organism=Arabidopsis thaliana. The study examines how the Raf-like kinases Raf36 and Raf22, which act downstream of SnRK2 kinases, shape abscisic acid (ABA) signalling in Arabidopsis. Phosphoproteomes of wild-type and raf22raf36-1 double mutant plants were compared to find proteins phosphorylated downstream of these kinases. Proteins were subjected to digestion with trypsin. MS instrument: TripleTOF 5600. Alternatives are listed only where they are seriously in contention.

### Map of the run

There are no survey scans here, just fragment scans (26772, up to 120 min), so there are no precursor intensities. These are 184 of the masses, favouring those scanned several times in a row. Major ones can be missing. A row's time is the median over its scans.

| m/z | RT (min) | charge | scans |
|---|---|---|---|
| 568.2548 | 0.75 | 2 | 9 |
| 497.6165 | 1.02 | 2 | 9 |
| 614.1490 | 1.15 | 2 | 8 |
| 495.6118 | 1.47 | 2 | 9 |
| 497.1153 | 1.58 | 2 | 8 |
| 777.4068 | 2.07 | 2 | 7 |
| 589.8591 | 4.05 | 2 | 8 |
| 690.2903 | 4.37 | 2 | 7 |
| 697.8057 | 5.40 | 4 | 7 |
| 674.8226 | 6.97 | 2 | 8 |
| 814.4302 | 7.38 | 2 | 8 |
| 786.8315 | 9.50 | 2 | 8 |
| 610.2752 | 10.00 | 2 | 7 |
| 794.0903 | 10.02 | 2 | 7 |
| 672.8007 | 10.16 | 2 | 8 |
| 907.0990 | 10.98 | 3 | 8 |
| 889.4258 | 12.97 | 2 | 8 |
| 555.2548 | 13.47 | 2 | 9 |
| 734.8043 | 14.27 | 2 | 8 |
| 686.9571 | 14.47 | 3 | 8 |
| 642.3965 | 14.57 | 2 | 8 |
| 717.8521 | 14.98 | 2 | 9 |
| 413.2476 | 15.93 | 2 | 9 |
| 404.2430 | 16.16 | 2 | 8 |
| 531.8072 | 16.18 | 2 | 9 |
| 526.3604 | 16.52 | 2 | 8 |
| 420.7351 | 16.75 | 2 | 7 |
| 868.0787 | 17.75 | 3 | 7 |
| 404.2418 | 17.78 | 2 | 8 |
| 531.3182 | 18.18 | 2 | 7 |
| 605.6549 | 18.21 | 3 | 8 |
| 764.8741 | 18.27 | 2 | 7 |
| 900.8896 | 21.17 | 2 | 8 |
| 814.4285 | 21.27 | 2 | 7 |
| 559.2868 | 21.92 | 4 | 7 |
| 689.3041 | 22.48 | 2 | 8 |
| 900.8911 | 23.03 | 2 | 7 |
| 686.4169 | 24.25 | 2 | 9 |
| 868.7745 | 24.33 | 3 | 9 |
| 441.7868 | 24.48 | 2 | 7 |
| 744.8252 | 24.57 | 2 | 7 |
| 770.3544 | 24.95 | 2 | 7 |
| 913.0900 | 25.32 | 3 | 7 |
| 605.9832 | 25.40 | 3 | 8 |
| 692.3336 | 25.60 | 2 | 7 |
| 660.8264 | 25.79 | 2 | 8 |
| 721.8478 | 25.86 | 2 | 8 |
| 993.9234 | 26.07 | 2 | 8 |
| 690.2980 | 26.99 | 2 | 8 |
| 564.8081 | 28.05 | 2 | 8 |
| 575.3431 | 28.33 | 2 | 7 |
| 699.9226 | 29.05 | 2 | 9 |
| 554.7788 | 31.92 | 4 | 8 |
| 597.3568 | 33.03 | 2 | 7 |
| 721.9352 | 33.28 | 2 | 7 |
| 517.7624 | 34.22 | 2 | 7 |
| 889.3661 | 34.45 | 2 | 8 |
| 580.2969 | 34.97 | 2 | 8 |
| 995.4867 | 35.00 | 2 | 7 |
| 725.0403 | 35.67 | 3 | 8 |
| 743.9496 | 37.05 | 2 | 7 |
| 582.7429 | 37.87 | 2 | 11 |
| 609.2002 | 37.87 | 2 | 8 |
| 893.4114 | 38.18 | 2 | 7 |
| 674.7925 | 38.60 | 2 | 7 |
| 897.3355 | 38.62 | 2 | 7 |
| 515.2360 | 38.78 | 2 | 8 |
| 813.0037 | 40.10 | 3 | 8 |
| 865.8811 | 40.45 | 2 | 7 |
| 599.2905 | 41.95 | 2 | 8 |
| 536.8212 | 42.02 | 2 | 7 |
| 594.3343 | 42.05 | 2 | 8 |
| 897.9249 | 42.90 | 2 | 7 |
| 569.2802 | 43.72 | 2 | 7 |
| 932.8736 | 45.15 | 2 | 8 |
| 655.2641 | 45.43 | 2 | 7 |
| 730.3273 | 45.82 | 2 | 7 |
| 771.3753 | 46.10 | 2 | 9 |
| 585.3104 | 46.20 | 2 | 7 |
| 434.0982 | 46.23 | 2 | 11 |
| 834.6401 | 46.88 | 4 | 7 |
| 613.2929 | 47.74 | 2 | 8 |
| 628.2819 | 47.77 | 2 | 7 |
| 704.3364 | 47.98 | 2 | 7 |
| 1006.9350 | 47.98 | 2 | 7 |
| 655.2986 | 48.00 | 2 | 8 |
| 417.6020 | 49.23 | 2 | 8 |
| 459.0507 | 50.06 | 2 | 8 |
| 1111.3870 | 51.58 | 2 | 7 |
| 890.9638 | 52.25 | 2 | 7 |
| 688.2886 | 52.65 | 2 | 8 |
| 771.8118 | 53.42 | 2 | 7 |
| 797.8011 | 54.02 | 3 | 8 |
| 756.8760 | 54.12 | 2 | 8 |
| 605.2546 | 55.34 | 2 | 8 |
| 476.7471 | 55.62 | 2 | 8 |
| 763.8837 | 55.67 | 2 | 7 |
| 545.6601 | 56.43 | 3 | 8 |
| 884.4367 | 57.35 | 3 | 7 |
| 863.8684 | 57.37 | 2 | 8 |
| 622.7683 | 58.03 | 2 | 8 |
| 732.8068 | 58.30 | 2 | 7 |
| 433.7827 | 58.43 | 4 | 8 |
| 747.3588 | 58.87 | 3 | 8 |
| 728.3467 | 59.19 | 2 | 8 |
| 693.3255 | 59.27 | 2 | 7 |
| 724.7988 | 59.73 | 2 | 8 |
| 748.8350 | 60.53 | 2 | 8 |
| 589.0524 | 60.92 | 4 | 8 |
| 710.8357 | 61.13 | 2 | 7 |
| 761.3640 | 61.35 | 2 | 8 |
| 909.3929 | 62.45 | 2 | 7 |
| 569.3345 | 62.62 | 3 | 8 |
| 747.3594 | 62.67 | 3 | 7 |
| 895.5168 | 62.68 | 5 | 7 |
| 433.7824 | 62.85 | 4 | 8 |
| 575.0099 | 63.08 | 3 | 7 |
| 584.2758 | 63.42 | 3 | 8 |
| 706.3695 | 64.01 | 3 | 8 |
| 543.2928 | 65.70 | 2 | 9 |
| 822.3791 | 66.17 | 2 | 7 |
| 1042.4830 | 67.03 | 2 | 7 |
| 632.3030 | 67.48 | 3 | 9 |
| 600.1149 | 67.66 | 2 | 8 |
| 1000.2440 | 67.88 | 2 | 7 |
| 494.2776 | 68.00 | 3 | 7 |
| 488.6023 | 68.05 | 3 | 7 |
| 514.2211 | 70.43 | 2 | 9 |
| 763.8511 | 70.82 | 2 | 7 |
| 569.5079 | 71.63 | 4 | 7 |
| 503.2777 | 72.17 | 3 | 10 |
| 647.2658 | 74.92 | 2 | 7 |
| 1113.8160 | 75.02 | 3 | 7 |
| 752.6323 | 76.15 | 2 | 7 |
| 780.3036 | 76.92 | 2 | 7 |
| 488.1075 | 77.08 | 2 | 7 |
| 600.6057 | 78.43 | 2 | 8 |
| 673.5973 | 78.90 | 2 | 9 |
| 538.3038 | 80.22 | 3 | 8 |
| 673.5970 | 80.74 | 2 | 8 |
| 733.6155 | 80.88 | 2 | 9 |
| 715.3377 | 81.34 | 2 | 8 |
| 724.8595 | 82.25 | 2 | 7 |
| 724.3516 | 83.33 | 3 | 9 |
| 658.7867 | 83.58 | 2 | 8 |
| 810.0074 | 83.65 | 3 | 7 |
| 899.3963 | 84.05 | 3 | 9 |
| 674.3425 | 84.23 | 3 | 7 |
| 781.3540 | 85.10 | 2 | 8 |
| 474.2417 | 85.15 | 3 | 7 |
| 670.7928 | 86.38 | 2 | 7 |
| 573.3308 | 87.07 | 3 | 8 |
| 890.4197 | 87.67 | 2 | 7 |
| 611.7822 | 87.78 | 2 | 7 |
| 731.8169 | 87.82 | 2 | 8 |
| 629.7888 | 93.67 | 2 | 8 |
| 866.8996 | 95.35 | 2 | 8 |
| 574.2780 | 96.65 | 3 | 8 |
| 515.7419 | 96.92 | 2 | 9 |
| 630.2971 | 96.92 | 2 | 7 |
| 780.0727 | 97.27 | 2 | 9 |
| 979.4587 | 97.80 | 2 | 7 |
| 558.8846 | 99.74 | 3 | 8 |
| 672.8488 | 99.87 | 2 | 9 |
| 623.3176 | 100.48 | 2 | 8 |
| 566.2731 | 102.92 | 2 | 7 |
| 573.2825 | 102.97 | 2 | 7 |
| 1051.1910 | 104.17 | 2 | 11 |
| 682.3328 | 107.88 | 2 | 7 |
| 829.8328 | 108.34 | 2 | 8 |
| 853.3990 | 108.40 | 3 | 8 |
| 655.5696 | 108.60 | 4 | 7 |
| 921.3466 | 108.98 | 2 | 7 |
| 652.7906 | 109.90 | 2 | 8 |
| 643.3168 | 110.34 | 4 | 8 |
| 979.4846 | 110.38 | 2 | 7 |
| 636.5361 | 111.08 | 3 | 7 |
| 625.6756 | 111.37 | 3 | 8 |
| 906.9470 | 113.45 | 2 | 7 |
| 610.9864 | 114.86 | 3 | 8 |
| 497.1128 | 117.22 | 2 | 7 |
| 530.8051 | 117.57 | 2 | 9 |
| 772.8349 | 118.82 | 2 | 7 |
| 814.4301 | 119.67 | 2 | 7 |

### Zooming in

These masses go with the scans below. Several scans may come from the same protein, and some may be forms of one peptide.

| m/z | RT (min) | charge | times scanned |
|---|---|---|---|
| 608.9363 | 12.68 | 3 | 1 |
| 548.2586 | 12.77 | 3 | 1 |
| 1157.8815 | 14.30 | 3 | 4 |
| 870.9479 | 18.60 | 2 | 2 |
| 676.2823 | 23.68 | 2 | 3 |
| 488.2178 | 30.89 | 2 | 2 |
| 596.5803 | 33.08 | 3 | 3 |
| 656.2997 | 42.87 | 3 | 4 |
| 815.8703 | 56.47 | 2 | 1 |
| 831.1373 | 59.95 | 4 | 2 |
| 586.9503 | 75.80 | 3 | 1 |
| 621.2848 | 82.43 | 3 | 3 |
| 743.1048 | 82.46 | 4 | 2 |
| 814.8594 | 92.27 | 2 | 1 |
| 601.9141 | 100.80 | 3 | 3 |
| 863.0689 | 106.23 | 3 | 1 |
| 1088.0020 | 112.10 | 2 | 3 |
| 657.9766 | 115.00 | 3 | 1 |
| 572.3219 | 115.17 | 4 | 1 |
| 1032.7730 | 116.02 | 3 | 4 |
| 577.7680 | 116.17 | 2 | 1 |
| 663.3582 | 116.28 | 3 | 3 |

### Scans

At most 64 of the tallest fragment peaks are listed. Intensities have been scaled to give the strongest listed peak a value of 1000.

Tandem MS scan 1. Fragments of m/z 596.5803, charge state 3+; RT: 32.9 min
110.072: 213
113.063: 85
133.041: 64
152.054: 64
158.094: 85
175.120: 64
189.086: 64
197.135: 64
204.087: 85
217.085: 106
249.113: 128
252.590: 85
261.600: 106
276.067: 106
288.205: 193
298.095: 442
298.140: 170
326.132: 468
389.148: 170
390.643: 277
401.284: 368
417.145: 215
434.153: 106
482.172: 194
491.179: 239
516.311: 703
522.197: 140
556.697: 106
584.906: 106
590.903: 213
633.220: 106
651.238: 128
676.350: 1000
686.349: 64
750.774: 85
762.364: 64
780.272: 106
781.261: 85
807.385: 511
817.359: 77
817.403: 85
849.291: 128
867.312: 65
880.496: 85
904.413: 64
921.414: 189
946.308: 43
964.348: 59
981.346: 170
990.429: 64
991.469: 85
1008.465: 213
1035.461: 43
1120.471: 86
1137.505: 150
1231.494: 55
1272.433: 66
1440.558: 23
Peaks accounted for:
  175.120 y1 +R
  288.205 y2 +L
  401.284 y3 +L
  516.311 y4 +D
  676.350 y5 +C[Carbamidomethyl]
  807.385 y6 +M
  921.414 y7 +N
  1008.465 y8 +S
  1137.505 y9 +E
  298.095 b2 +HC[Carbamidomethyl]
  522.197 b4 +HS
  261.600 b4 2+
  651.238 b5 +E
  780.272 b6 +E
  390.643 b6 2+
  867.312 b7 +S
  434.153 b7 2+
  981.346 b8 +N
  491.179 b8 2+
  556.697 b9 2+ +M
  1272.433 b10 +C[Carbamidomethyl]
  750.774 b12 2+ +DL
  158.094 y1-NH3
  904.413 y7-NH3
  1120.471 y9-NH3
  417.145 b3-H2O
  252.590 b4-H2O 2+
  633.220 b5-H2O
  849.291 b7-H2O
  482.172 b8-H2O 2+
  590.903 precursor-NH3 3+
  276.067 internal-C[Carbamidomethyl]D
  389.148 internal-C[Carbamidomethyl]DL
  110.072 immonium H
Leading candidate: HC[Carbamidomethyl]HSEESNMC[Carbamidomethyl]DLLR - high
From: Alcohol dehydrogenase class-P (ADH1, P06525)

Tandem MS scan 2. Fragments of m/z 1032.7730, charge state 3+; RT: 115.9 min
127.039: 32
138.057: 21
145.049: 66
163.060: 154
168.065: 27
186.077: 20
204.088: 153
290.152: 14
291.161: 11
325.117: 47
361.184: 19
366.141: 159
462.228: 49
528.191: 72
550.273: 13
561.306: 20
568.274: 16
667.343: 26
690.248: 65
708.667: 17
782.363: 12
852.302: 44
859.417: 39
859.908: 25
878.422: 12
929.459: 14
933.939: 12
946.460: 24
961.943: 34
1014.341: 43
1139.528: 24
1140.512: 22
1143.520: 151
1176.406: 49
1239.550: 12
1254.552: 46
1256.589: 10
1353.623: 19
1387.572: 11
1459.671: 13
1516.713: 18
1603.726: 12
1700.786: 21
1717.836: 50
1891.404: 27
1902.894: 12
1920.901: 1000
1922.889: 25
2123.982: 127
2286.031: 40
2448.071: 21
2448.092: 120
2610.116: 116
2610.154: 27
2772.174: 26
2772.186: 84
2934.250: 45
Peaks accounted for:
  361.184 y3 +ADR
  462.228 y4 +T
  561.306 y5 +V
  568.274 b5
  667.343 b6 +V
  782.363 b7 +D
  929.459 b8 +F
  1256.589 b11 +NNV
  550.273 b5-H2O
  1139.528 b10-H2O
  1140.512 b10-NH3
  1239.550 b11-NH3
  138.057 oxonium HexNAc fragment
  168.065 oxonium HexNAc-2H2O
  186.077 oxonium HexNAc-H2O
  204.088 oxonium HexNAc
  366.141 oxonium HexHexNAc
  528.191 oxonium Hex2HexNAc
  708.667 Y2 3+
  859.417 Y0 2+
  1143.520 Y3 2+
  1717.836 Y0
  1920.901 Y1
  2123.982 Y2
  2286.031 Y3
  2448.092 Y4
  2610.154 Y5
Leading candidate: FGLSYVDFNN[Glycan:HexNAc2Hex6]VTADR - fairly high
From: Myrosinase 2 (TGG2, Q9C5C2)

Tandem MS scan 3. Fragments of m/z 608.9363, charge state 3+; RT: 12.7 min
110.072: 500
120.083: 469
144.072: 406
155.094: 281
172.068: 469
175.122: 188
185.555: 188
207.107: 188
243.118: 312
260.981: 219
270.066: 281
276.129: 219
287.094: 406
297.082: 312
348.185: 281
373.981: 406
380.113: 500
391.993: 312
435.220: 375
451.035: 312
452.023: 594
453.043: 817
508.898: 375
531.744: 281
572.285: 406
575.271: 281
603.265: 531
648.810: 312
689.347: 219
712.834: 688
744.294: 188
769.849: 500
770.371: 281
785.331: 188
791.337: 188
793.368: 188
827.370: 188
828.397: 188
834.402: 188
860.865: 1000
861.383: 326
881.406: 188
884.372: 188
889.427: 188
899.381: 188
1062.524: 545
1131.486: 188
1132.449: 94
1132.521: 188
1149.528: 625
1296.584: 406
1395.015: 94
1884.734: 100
Peaks accounted for:
  348.185 y3 +SNK
  435.220 y4 +S
  572.285 y5 +H
  828.397 y7 +QQ
  531.744 y9 2+ +SF
  1149.528 y10 +S
  575.271 y10 2+
  1296.584 y11 +F
  648.810 y11 2+
  712.834 y13 2+ +GA
  769.849 y14 2+ +N
  827.370 y15 2+ +D
  287.094 b3 +NGD
  1132.521 y10-NH3
  603.265 precursor-NH3 3+
  110.072 immonium H
  120.083 immonium F
Leading candidate: NGDNGAFSSFQQHSSNK - high
From: Nuclear pore complex protein NUP50A (NUP50A, Q9C829)

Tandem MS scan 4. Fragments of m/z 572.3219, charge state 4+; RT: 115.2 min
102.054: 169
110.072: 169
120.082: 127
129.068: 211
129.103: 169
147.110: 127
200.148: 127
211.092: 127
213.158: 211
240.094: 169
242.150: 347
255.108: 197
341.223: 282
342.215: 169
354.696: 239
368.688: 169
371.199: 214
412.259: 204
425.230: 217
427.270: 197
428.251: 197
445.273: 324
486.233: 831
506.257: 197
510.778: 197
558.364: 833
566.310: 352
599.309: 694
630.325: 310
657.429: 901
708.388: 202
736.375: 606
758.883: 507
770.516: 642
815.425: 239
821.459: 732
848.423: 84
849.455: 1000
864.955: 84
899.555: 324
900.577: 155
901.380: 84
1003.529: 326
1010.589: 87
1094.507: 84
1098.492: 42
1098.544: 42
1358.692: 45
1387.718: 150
Peaks accounted for:
  445.273 y4
  558.364 y5 +I
  657.429 y6 +V
  770.516 y7 +L
  899.555 y8 +E
  371.199 b3 +DRV
  486.233 b4 +D
  599.309 b5 +L
  736.375 b6 +H
  368.688 b6 2+
  849.455 b7 +L
  425.230 b7 2+
  1003.529 b9 +PG
  630.325 b11 2+ +QQ
  1387.718 b12 +Q
  758.883 b13 2+ +E
  506.257 b13 3+
  815.425 b14 2+ +L
  864.955 b15 2+ +V
  129.103 y1-H2O
  428.251 y4-NH3
  1010.589 y9-NH3
  255.108 b2-NH3
  821.459 a7
  213.158 internal-LV
  242.150 internal-IQ
  412.259 internal-IQVA
  102.054 immonium E
  110.072 immonium H
Leading candidate: DRVDLHLPGQQQELVIQVAK - high
From: Beta-D-xylosidase 4 (BXL4, Q9FLG1)

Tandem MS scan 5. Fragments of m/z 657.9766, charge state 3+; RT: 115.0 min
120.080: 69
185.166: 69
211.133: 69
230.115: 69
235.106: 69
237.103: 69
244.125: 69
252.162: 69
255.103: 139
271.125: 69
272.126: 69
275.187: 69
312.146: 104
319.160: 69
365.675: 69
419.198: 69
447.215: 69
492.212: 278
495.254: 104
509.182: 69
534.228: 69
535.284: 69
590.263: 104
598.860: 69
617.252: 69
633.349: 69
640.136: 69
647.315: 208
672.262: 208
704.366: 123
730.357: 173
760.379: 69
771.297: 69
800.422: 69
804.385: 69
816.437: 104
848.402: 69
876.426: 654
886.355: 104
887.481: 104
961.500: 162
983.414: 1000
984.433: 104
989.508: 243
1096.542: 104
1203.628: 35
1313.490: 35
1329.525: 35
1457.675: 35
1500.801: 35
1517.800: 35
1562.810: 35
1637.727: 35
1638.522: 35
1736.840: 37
Peaks accounted for:
  255.103 y4 2+
  672.262 y5 +Y
  886.355 y7 +DV
  983.414 y8 +P
  492.212 y8 2+
  419.198 b3 +DRF
  534.228 b4 +D
  647.315 b5 +I
  876.426 b7 +TQ
  989.508 b8 +I
  495.254 b8 2+
  730.357 b6-H2O
  365.675 b6-H2O 2+
  961.500 a8
  230.115 internal-TQ
  120.080 immonium F
Leading candidate: DRFDITQIPDVYDSC[Carbamidomethyl]K - high
From: Inositol hexakisphosphate and diphosphoinositol-pentakisphosphate kinase VIP1 (VIP1, F4J8C6)

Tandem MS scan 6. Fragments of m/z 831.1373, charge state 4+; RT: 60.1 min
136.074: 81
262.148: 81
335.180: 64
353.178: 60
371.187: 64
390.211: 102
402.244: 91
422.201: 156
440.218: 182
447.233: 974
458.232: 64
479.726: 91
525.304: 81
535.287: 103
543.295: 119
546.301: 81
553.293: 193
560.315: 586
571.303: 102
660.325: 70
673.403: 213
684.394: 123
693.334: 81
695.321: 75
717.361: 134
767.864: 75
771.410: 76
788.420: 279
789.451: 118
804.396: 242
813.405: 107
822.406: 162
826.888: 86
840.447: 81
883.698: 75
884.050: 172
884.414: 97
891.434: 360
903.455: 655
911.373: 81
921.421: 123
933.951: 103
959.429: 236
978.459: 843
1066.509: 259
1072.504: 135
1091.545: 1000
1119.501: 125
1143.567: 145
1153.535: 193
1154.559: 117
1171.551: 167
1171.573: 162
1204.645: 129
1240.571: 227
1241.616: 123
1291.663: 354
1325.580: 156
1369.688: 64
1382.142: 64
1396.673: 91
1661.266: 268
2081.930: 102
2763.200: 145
Peaks accounted for:
  262.148 y2 +SR
  390.211 y3 +Q
  447.233 y4 +G
  560.315 y5 +L
  673.403 y6 +L
  788.420 y7 +D
  903.455 y8 +D
  1066.509 y9 +Y
  1153.535 y10 +S
  1240.571 y11 +S
  693.334 b5
  479.726 b7 2+ +QH
  1072.504 b8 +N
  1171.573 b9 +V
  1396.673 b11 +PQ
  2081.930 b18
  883.698 b23 3+
  921.421 b24 3+ +L
  543.295 y5-NH3
  771.410 y7-NH3
  1154.559 b9-NH3
  1119.501 b20-H2O 2+
  1143.567 a9
  826.888 precursor-NH3 4+
  1661.266 precursor 2+
  136.074 immonium Y
Leading candidate: RPEYFQHNVPQHSSSASESSYDDLLGQSR - high
From: TOM1-like protein 3 (TOL3, Q9LPL6)

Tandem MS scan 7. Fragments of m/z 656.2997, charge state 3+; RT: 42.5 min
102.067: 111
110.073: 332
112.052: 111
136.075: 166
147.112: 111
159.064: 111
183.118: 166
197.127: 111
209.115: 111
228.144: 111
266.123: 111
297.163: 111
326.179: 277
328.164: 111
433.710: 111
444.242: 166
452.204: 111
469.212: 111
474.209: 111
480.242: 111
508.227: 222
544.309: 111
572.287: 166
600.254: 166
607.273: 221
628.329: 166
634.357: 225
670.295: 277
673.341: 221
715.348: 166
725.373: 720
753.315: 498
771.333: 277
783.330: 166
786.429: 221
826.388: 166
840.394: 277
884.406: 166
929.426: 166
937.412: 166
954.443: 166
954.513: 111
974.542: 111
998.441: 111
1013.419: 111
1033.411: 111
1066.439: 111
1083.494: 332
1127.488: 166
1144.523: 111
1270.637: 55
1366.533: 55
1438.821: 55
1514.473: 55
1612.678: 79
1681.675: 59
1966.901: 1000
Peaks accounted for:
  147.112 y1 +K
  628.329 y5
  725.373 y6 +P
  840.394 y7 +D
  954.443 y8 +N
  1083.494 y9 +E
  228.144 b2 +RA
  771.333 b7
  884.406 b8 +I
  1127.488 b10 +EN
  670.295 b12 2+ +DP
  1612.678 b14 +C[Carbamidomethyl]I
  937.412 y8-NH3
  469.212 y8-NH3 2+
  297.163 b3-H3PO4
  444.242 b4-H3PO4
  572.287 b6-H3PO4
  673.341 b7-H3PO4
  753.315 b7-H2O
  786.429 b8-H3PO4
  1144.523 b11-H3PO4
  826.388 b15-H3PO4 2+
  110.073 immonium H
Leading candidate: RAS[Phospho]FGATIENDPC[Carbamidomethyl]IHAK - high
From: Probable phosphoinositide phosphatase SAC9 (SAC9, Q7XZU0)

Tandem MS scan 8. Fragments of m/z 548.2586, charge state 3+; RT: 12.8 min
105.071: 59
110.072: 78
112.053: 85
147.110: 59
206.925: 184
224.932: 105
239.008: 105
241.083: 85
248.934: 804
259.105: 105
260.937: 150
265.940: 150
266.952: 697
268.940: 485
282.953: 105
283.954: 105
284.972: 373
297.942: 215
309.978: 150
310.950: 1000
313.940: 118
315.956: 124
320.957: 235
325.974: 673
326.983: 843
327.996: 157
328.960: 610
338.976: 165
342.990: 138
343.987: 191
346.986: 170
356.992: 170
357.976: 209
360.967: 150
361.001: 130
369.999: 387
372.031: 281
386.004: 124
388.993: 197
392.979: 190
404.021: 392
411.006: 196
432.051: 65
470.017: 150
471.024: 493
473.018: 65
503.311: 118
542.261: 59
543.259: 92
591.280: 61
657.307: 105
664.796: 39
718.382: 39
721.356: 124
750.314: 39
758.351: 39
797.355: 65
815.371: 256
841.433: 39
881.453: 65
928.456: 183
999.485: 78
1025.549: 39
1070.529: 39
Peaks accounted for:
  147.110 y1 +K
  543.259 y5
  657.307 y6 +N
  758.351 y7 +T
  815.371 y8 +G
  928.456 y9 +L
  999.485 y10 +A
  1070.529 y11 +A
  721.356 y14 2+ +IEE
  797.355 y8-H2O
  591.280 y12-H2O 2+
  542.261 precursor-H2O 3+
  110.072 immonium H
Leading candidate: NSIEEAALGTNSHGDK - fairly high
From: Transcription factor GTE4 (GTE4, Q9LNC4)

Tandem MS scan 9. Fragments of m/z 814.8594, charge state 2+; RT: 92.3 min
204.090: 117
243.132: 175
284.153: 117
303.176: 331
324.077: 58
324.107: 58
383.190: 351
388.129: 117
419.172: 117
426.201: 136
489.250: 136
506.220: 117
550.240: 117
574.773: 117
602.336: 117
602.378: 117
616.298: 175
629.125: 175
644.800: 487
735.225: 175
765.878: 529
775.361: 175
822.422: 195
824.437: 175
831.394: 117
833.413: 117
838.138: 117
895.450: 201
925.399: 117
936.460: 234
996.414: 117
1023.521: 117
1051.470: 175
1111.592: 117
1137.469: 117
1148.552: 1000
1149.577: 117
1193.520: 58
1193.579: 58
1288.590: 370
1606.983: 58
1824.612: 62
Peaks accounted for:
  303.176 y2 +QR
  489.250 y3 +W
  602.336 y4 +L
  822.422 y6 +GY
  936.460 y7 +N
  1051.470 y8 +D
  1148.552 y9 +P
  574.773 y9 2+
  243.132 b2 +LE
  616.298 y10-H3PO4 2+
  1288.590 y11-H3PO4
  644.800 y11-H3PO4 2+
  383.190 b4-H3PO4
Leading candidate: LEGT[Phospho]PDNGYLWQR - high
From: Guanine nucleotide exchange factor SPIKE 1 (SPK1, Q8SAB7)

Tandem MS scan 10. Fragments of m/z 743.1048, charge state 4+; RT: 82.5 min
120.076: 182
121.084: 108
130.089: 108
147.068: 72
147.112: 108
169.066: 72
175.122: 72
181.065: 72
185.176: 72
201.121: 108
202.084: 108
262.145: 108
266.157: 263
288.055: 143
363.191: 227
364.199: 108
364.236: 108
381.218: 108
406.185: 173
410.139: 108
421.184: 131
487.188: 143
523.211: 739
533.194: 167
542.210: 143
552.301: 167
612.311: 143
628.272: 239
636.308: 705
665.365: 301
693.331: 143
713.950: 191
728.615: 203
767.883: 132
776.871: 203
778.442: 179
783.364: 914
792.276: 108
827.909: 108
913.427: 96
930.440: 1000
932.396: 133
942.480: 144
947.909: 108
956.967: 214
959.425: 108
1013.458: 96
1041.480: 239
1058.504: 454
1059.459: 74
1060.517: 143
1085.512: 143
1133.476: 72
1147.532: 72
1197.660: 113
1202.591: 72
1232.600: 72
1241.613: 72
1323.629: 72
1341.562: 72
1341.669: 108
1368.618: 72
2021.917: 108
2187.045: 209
Peaks accounted for:
  147.112 y1 +K
  262.145 y2 +D
  363.191 y3 +T
  523.211 y4 +C[Carbamidomethyl]
  636.308 y5 +I
  783.364 y6 +F
  930.440 y7 +F
  1058.504 y8 +Q
  266.157 b2 +KH
  665.365 b7
  778.442 b8 +L
  1341.669 b14
  776.871 b16 2+ +PN
  2187.045 b22
  913.427 y7-NH3
  1041.480 y8-NH3
  381.218 b8-NH3 2+
  1323.629 b14-H2O
  767.883 b16-H2O 2+
  2021.917 b21-H2O
  1085.512 b22-NH3 2+
  201.121 internal-LS
  202.084 internal-NS
Leading candidate: KHTGAGILSM[Oxidation]ANSGPNTNGSQFFIC[Carbamidomethyl]TDK - fairly high
From: Peptidyl-prolyl cis-trans isomerase CYP18-4 (CYP18-4, Q42406)

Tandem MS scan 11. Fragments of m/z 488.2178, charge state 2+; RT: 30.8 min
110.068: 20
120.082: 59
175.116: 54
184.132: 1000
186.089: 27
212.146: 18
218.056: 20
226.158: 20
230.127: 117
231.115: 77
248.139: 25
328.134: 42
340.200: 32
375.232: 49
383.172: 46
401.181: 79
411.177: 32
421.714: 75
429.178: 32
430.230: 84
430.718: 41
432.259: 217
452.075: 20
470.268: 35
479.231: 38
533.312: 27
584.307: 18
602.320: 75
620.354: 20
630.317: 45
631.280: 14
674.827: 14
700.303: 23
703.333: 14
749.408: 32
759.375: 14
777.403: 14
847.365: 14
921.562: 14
Peaks accounted for:
  175.116 y1 +R
  375.232 y3 +SI
  432.259 y4 +G
  533.312 y5 +T
  700.303 y6 +S[Phospho]
  847.365 y7 +F
  602.320 y6-H3PO4
  749.408 y7-H3PO4
  703.333 b7-H3PO4
  248.139 a2
  120.082 immonium F
Leading candidate: QFS[Phospho]TGSIR - low; alternatively QFS[Phospho]TGSLR - low
From: Integrin-linked protein kinase 1 (ILK1, F4IS56)

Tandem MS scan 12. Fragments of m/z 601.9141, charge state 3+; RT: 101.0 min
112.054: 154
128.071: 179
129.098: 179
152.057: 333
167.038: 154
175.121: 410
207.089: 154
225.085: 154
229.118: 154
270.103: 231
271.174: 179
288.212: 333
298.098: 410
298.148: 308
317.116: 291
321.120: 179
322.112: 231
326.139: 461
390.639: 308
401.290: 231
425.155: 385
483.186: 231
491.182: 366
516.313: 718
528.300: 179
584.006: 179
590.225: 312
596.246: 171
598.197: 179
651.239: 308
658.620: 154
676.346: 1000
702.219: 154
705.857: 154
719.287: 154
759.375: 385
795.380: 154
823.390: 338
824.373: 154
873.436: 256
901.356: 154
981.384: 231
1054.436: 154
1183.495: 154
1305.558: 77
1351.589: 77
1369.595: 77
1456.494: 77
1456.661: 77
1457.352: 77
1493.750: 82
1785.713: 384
Compared with scan 1, this peptide measures about 16.00 Da heavier. Shared peaks include that scan's b2, b5, b6 2+, b8 2+, y1, y3, y4 and y5. Shifted by that mass: scan 1's y6 to 823.390.
Peaks accounted for:
  175.121 y1 +R
  401.290 y3 +LL
  516.313 y4 +D
  676.346 y5 +C[Carbamidomethyl]
  823.390 y6 +M[Oxidation]
  1369.595 y11
  298.098 b2 +HC[Carbamidomethyl]
  651.239 b5 +HSE
  390.639 b6 2+ +E
  491.182 b8 2+ +SN
  702.219 b11 2+ +M[Oxidation]C[Carbamidomethyl]D
  271.174 y2-NH3
  873.436 y7-CH4SO
  1351.589 y11-H2O
  317.116 b5-H2O 2+
  425.155 b7-H2O 2+
  270.103 a2
  596.246 precursor-NH3 3+
  229.118 internal-DL
  483.186 internal-HSEE
Leading candidate: HC[Carbamidomethyl]HSEESNM[Oxidation]C[Carbamidomethyl]DLLR - high
From: Alcohol dehydrogenase class-P (ADH1, P06525)

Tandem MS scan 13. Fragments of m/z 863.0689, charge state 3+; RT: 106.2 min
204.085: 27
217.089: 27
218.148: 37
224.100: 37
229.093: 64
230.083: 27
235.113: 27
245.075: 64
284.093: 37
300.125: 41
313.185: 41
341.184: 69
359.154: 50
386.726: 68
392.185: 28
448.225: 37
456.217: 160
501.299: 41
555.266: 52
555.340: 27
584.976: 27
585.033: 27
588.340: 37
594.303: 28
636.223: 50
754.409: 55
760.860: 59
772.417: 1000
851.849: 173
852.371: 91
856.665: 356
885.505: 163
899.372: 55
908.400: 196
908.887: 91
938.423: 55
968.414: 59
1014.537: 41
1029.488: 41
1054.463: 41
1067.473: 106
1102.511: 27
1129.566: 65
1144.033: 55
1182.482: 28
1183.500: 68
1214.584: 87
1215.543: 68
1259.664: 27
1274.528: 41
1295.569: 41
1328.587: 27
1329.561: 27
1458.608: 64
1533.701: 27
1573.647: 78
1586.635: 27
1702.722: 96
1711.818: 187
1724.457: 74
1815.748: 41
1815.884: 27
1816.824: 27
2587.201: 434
Peaks accounted for:
  218.148 y2 +AK
  588.340 y6
  772.417 y8 +PS
  885.505 y9 +I
  1014.537 y10 +E
  1129.566 y11 +D
  760.860 y14 2+ +FDE
  229.093 b2 +NN
  300.125 b3 +A
  968.414 b9
  1067.473 b10 +V
  1329.561 b12 +FD
  1458.608 b13 +E
  1573.647 b14 +D
  1702.722 b15 +E
  851.849 b15 2+
  1815.748 b16 +I
  908.400 b16 2+
  754.409 y8-H2O
  1815.884 y17-H2O
  1816.824 y17-NH3
  899.372 b16-H2O 2+
  245.075 internal-DE
  359.154 internal-SGVD
Leading candidate: NNAGYPHN[Deamidated]VVFDEDEIPSGVDVAK - medium; alternatively N[Deamidated]NAGYPHNVVFDEDEIPSGVDVAK - very low; alternatively NN[Deamidated]AGYPHNVVFDEDEIPSGVDVAK - very low
From: Plastocyanin major isoform, chloroplastic (DRT112, P42699), if the peptide is right

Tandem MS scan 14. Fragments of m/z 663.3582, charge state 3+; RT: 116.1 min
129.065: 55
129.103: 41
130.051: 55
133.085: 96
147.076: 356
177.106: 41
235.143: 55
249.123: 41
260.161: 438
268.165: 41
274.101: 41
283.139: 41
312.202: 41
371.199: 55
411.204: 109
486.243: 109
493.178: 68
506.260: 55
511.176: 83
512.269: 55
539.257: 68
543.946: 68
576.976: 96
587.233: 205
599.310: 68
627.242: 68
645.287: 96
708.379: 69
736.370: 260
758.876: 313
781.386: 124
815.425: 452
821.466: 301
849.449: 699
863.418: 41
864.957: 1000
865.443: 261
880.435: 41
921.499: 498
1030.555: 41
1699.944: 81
Compared with scan 4, the neutral mass is about 298.21 Da lighter. Shared peaks include scan 4's b3, b5, b6, b7, b13 2+, b14 2+ and b15 2+. Shifted by that mass: that scan's y5 to 260.161 (y2 here).
Peaks accounted for:
  147.076 y1 +Q
  260.161 y2 +I
  371.199 b3 +DRV
  599.310 b5 +DL
  736.370 b6 +H
  849.449 b7 +L
  758.876 b13 2+
  815.425 b14 2+ +L
  864.957 b15 2+ +V
  921.499 b16 2+ +I
  129.065 y1-H2O
  130.051 y1-NH3
  708.379 a6
  821.466 a7
  268.165 internal-LPG
  283.139 internal-PGQ
  539.257 internal-PGQQQ
Leading candidate: DRVDLHLPGQQQELVIQ - high
From: Beta-D-xylosidase 4 (BXL4, Q9FLG1)

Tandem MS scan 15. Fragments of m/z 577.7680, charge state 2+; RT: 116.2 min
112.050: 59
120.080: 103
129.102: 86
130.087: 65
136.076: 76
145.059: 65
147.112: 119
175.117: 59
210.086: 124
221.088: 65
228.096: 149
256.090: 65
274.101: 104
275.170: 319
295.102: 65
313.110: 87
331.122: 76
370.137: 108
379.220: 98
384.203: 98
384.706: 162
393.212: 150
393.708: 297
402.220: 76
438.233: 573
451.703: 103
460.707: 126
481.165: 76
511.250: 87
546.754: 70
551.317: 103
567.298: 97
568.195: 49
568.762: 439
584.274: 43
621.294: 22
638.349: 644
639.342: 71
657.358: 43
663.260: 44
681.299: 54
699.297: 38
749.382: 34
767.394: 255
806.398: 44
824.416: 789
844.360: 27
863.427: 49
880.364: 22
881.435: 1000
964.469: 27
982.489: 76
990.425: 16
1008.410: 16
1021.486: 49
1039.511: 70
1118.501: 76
Peaks accounted for:
  147.112 y1 +K
  275.170 y3 +GA
  438.233 y4 +Y
  551.317 y5 +I
  638.349 y6 +S
  767.394 y7 +E
  384.203 y7 2+
  824.416 y8 +G
  881.435 y9 +G
  982.489 y10 +T
  1039.511 y11 +G
  274.101 b3 +N[Deamidated]GT
  331.122 b4 +G
  880.364 b9
  1008.410 b11 +GA
  129.102 y1-H2O
  130.087 y1-NH3
  749.382 y7-H2O
  806.398 y8-H2O
  863.427 y9-H2O
  964.469 y10-H2O
  1021.486 y11-H2O
  511.250 y11-H2O 2+
  256.090 b3-H2O
  313.110 b4-H2O
  370.137 b5-H2O
  699.297 b8-H2O
  990.425 b11-H2O
  145.059 a2
  568.762 precursor-H2O 2+
  136.076 immonium Y
Leading candidate: N[Deamidated]GTGGESIYGAK - high
From: Peptidyl-prolyl cis-trans isomerase CYP18-4 (CYP18-4, Q42406) (or a close relative)

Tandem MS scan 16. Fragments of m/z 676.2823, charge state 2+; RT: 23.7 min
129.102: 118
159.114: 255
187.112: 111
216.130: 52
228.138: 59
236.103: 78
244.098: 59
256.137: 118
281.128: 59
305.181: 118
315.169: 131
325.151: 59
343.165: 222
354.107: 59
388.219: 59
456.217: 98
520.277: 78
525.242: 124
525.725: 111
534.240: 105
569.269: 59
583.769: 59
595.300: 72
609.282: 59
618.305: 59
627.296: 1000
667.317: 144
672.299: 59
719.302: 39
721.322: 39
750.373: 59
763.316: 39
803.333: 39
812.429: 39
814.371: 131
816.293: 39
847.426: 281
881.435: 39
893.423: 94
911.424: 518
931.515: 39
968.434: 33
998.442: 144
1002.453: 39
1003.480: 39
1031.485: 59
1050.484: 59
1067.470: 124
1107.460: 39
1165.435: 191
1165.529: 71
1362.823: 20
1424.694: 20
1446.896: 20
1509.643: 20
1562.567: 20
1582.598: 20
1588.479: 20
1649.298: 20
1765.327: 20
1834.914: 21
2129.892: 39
Peaks accounted for:
  305.181 y3 +ASK
  520.277 y5 +NT
  667.317 y6 +M[Oxidation]
  814.371 y7 +F
  911.424 y8 +P
  456.217 y8 2+
  998.442 y9 +S
  354.107 b3 +SVS[Phospho]
  129.102 y1-H2O
  216.130 y2-H2O
  388.219 y4-H2O
  325.151 y6-H2O 2+
  750.373 y7-CH4SO
  847.426 y8-CH4SO
  893.423 y8-H2O
  1067.470 y10-H3PO4
  534.240 y10-H3PO4 2+
  583.769 y11-H3PO4 2+
  343.165 b4-H3PO4
  1107.460 b11-H3PO4
  159.114 a2
  627.296 precursor-H3PO4 2+
Leading candidate: SVS[Phospho]SPFM[Oxidation]NTASK - fairly high
From: Nitrate reductase [NADH] 1 (NIA1, P11832)

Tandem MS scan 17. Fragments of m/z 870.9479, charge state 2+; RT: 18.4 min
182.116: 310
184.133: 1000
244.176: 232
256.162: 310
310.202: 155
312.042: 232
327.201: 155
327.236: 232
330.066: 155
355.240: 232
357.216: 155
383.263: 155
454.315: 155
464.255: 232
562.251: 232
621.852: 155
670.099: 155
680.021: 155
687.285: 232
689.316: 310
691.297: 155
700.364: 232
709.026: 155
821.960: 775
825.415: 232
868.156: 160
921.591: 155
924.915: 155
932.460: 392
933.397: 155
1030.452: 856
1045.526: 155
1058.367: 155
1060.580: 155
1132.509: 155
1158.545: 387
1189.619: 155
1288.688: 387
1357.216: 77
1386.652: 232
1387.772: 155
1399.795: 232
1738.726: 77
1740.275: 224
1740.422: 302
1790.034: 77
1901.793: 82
Peaks accounted for:
  933.397 y7
  1030.452 y8 +P
  1158.545 y9 +K
  1386.652 y11 +VE
  256.162 b3 +ALA
  327.201 y3-H3PO4
  464.255 y4-H3PO4
  1060.580 y9-H3PO4
  1189.619 y10-H3PO4
  1288.688 y11-H3PO4
  821.960 precursor-H3PO4 2+
  383.263 internal-LAVV
Leading candidate: ALAVVEKPIEEHT[Phospho]PK - high
From: Remorin (DBP, O80837)

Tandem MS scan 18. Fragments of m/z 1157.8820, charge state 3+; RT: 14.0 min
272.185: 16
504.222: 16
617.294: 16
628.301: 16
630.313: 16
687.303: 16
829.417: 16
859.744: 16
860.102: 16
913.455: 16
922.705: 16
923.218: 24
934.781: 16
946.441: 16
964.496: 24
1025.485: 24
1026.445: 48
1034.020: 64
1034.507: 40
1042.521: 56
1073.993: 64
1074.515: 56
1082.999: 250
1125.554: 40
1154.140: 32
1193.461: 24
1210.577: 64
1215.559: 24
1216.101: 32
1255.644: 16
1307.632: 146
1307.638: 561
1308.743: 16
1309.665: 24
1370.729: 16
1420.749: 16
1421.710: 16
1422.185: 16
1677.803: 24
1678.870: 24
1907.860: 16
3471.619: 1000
Peaks accounted for:
  630.313 y5
  1210.577 y10
  1307.638 y11 +P
  1677.803 y14 +EQL
  1026.445 b17 2+
  1082.999 b18 2+ +L
  1215.559 b21 2+ +PPA
  504.222 b5-H3PO4
  617.294 b6-H3PO4
  1034.020 b18-H3PO4 2+
  1073.993 b18-H2O 2+
Leading candidate: S[Phospho]PEHALFTKPVYDQTEQLPPAPWETQEPR - fairly high
From: TOM1-like protein 3 (TOL3, Q9LPL6)

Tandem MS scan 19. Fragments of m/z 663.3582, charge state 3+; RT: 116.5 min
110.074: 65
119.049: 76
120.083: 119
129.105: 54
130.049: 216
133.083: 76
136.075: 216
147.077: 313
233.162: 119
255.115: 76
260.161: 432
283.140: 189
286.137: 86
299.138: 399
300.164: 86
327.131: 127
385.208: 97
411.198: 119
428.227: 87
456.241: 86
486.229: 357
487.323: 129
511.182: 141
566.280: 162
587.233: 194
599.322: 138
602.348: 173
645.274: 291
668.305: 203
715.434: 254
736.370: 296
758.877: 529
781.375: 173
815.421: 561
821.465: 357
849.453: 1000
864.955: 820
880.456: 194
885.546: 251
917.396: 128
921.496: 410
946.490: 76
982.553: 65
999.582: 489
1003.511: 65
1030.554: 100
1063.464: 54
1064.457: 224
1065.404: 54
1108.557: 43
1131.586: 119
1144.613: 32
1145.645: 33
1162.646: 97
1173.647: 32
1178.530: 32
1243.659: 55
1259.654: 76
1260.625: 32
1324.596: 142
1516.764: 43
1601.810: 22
Same precursor as scan 14 and at about the same time. Recurring here: that scan's b6, b7, b13 2+, b14 2+, b15 2+, b16 2+, y1 and y2.
Peaks accounted for:
  147.077 y1 +Q
  260.161 y2 +I
  486.229 b4
  599.322 b5 +L
  300.164 b5 2+
  736.370 b6 +H
  849.453 b7 +L
  1131.586 b10 +PGQ
  1259.654 b11 +Q
  1516.764 b13 +QE
  758.877 b13 2+
  815.421 b14 2+ +L
  864.955 b15 2+ +V
  921.496 b16 2+ +I
  130.049 y1-NH3
  821.465 a7
  283.140 internal-PGQ
  411.198 internal-PGQQ
  668.305 internal-PGQQQE
  110.074 immonium H
Leading candidate: DRVDLHLPGQQQELVIQ - high
From: Beta-D-xylosidase 4 (BXL4, Q9FLG1)

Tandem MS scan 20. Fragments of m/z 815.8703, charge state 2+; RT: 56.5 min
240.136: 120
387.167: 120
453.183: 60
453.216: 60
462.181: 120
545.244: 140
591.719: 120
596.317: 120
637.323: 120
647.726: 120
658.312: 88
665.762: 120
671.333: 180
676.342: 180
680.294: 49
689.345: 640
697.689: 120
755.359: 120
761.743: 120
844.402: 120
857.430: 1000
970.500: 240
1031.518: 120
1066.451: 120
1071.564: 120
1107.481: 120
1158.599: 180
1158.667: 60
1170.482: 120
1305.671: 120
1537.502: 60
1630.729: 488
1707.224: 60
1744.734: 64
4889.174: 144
Peaks accounted for:
  689.345 y7
  857.430 y9 +PA
  1071.564 y11 +TL
  1158.599 y12 +S
  1305.671 y13 +F
  671.333 y7-H2O
  1630.729 precursor
Leading candidate: TGS[Phospho]FSTLPAPPSSSSK - low; alternatively T[Phospho]GSFSTLPAPPSSSSK - low
From: Uncharacterized protein At4g00950 (At4g00950, Q9M160)

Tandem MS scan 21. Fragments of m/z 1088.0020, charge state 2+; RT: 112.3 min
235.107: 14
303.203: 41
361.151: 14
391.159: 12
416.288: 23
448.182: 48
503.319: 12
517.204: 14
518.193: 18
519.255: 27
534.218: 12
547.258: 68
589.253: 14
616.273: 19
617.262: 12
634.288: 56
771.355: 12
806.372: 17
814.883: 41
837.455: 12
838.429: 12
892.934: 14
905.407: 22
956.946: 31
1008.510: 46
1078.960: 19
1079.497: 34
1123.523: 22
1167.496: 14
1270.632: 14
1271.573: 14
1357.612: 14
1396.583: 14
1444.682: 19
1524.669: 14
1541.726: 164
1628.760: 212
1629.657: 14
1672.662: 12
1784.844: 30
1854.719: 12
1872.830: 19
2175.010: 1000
Peaks accounted for:
  303.203 y3 +GVK
  416.288 y4 +I
  503.319 y5 +S
  837.455 y8 +GNY
  1008.510 y10 +GN
  1123.523 y11 +D
  1357.612 y13 +SF
  1444.682 y14 +S
  1541.726 y15 +P
  771.355 y15 2+
  1628.760 y16 +S
  814.883 y16 2+
  1784.844 y18 +GV
  892.934 y18 2+
  956.946 y19 2+ +Q
  391.159 b3 +DFQ
  448.182 b4 +G
  547.258 b5 +V
  634.288 b6 +S
  905.407 b9 +PSS
  1167.496 b11 +FD
  1672.662 b16
  1872.830 b18 +SI
  1524.669 y15-NH3
  806.372 y16-NH3 2+
  616.273 b6-H2O
  617.262 b6-NH3
  235.107 a2
  519.255 a5
  1079.497 precursor-NH3 2+
  2175.010 precursor
  534.218 internal-PSSFD
Leading candidate: DFQGVSPSSFDGNGNYSIGVK - high
From: Large ribosomal subunit protein uL5c (RPL5, O04603)

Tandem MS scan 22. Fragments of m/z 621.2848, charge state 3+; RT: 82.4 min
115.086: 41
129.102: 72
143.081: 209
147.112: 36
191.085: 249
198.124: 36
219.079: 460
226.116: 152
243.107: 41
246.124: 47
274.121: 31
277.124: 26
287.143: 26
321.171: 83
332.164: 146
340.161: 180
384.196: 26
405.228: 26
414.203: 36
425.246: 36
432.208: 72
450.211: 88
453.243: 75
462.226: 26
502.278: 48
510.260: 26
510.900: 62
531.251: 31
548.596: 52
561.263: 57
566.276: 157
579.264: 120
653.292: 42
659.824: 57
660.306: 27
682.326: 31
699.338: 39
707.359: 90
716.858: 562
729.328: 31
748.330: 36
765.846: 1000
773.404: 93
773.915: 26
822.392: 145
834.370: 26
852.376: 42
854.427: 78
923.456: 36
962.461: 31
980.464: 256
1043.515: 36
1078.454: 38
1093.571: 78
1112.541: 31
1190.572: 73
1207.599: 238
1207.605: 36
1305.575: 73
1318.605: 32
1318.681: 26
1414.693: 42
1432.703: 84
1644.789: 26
Peaks accounted for:
  147.112 y1 +K
  579.264 y5
  707.359 y6 +K
  854.427 y7 +F
  1078.454 y9 +GS[Phospho]
  1305.575 y11 +NL
  653.292 y11 2+
  765.846 y13 2+ +PQ
  510.900 y13 3+
  822.392 y14 2+ +I
  548.596 y14 3+
  219.079 b2 +SM
  332.164 b3 +I
  129.102 y1-H2O
  432.208 y4-H2O
  923.456 y8-H3PO4
  462.226 y8-H3PO4 2+
  980.464 y9-H3PO4
  1207.599 y11-H3PO4
  1432.703 y13-H3PO4
  716.858 y13-H3PO4 2+
  773.404 y14-H3PO4 2+
  191.085 a2
  243.107 internal-QN
  340.161 internal-PQN
  453.243 internal-IPQN
Leading candidate: SMIPQNLGS[Phospho]FKEESSK - high
From: Patellin-3 (PATL3, Q56Z59)

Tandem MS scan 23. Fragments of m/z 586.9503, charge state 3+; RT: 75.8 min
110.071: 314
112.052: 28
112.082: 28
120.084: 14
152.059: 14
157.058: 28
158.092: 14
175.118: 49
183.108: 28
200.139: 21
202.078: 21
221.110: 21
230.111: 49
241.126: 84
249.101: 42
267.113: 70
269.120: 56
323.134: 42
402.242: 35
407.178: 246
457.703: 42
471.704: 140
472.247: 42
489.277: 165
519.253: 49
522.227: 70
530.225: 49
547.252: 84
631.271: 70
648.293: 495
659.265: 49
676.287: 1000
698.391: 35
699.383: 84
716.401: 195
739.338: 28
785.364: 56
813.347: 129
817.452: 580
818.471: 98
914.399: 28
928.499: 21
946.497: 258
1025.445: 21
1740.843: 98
Peaks accounted for:
  175.118 y1 +R
  402.242 y3 +NI
  489.277 y4 +S
  716.401 y6 +QV
  817.452 y7 +T
  946.497 y8 +E
  547.252 b5
  676.287 b6 +E
  813.347 b7 +H
  407.178 b7 2+
  471.704 b8 2+ +E
  522.227 b9 2+ +T
  158.092 y1-NH3
  472.247 y4-NH3
  698.391 y6-H2O
  699.383 y6-NH3
  928.499 y8-H2O
  269.120 b2-NH3
  530.225 b5-NH3
  659.265 b6-NH3
  1025.445 b9-H2O
  519.253 a5
  648.293 a6
  230.111 internal-TQ
  110.071 immonium H
Leading candidate: RESSSEHETQVSNIR - high
From: UspA domain-containing protein (AXX17_At5g66020, A0A178UCV0)

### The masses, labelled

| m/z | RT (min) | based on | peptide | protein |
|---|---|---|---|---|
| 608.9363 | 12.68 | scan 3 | NGDNGAFSSFQQHSSNK | NUP50A |
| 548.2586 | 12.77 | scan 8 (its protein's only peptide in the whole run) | NSIEEAALGTNSHGDK | GTE4 (rests on one peptide) |
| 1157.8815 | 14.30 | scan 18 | S[Phospho]PEHALFTKPVYDQTEQLPPAPWETQEPR | TOL3 |
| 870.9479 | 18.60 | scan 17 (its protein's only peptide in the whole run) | ALAVVEKPIEEHT[Phospho]PK | DBP (rests on one peptide) |
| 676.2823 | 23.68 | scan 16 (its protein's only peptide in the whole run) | SVS[Phospho]SPFM[Oxidation]NTASK | NIA1 (rests on one peptide) |
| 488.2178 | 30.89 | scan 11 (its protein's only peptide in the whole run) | QFS[Phospho]TGSIR (I or L uncertain) | ILK1 (rests on one peptide) |
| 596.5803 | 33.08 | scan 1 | HC[Carbamidomethyl]HSEESNMC[Carbamidomethyl]DLLR | ADH1 |
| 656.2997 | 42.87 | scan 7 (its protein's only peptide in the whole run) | RAS[Phospho]FGATIENDPC[Carbamidomethyl]IHAK | SAC9 (rests on one peptide) |
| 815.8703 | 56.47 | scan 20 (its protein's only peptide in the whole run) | TGS[Phospho]FSTLPAPPSSSSK (site uncertain) | At4g00950 (rests on one peptide) |
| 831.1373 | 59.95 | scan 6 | RPEYFQHNVPQHSSSASESSYDDLLGQSR | TOL3 |
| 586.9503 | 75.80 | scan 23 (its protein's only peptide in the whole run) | RESSSEHETQVSNIR | UspA domain-containing protein (A0A178UCV0) (rests on one peptide) |
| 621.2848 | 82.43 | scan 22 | SMIPQNLGS[Phospho]FKEESSK | PATL3 |
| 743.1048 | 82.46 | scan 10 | KHTGAGILSM[Oxidation]ANSGPNTNGSQFFIC[Carbamidomethyl]TDK | CYP18-4 |
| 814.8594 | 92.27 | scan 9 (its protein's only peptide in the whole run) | LEGT[Phospho]PDNGYLWQR | SPK1 (rests on one peptide) |
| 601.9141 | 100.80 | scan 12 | HC[Carbamidomethyl]HSEESNM[Oxidation]C[Carbamidomethyl]DLLR | ADH1 |
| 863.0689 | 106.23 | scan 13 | NNAGYPHN[Deamidated]VVFDEDEIPSGVDVAK (uncertain) | DRT112, if the peptide is right |
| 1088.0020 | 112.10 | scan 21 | DFQGVSPSSFDGNGNYSIGVK | RPL5 |
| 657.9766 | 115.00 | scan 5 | DRFDITQIPDVYDSC[Carbamidomethyl]K | VIP1 |
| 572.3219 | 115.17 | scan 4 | DRVDLHLPGQQQELVIQVAK | BXL4 |
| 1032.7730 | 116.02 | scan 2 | FGLSYVDFNN[Glycan:HexNAc2Hex6]VTADR | TGG2 |
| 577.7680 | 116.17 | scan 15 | N[Deamidated]GTGGESIYGAK | CYP18-4 (or a close relative) |
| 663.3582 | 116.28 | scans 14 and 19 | DRVDLHLPGQQQELVIQ | BXL4 |

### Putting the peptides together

- Scans 4, 14 and 19: 2 peptides of Beta-D-xylosidase 4 (BXL4, Q9FLG1). These scans cover residues 515-534 of its 784 residues.
- Scans 6 and 18: 2 peptides of TOM1-like protein 3 (TOL3, Q9LPL6). These scans cover residues 383-411 and 424-452 of its 506 residues.
- Scans 10 and 15: 2 peptides of Peptidyl-prolyl cis-trans isomerase CYP18-4 (CYP18-4, Q42406). These scans cover residues 78-89 and 98-125 of its 172 residues. 1 of the peptides could also come from a close relative.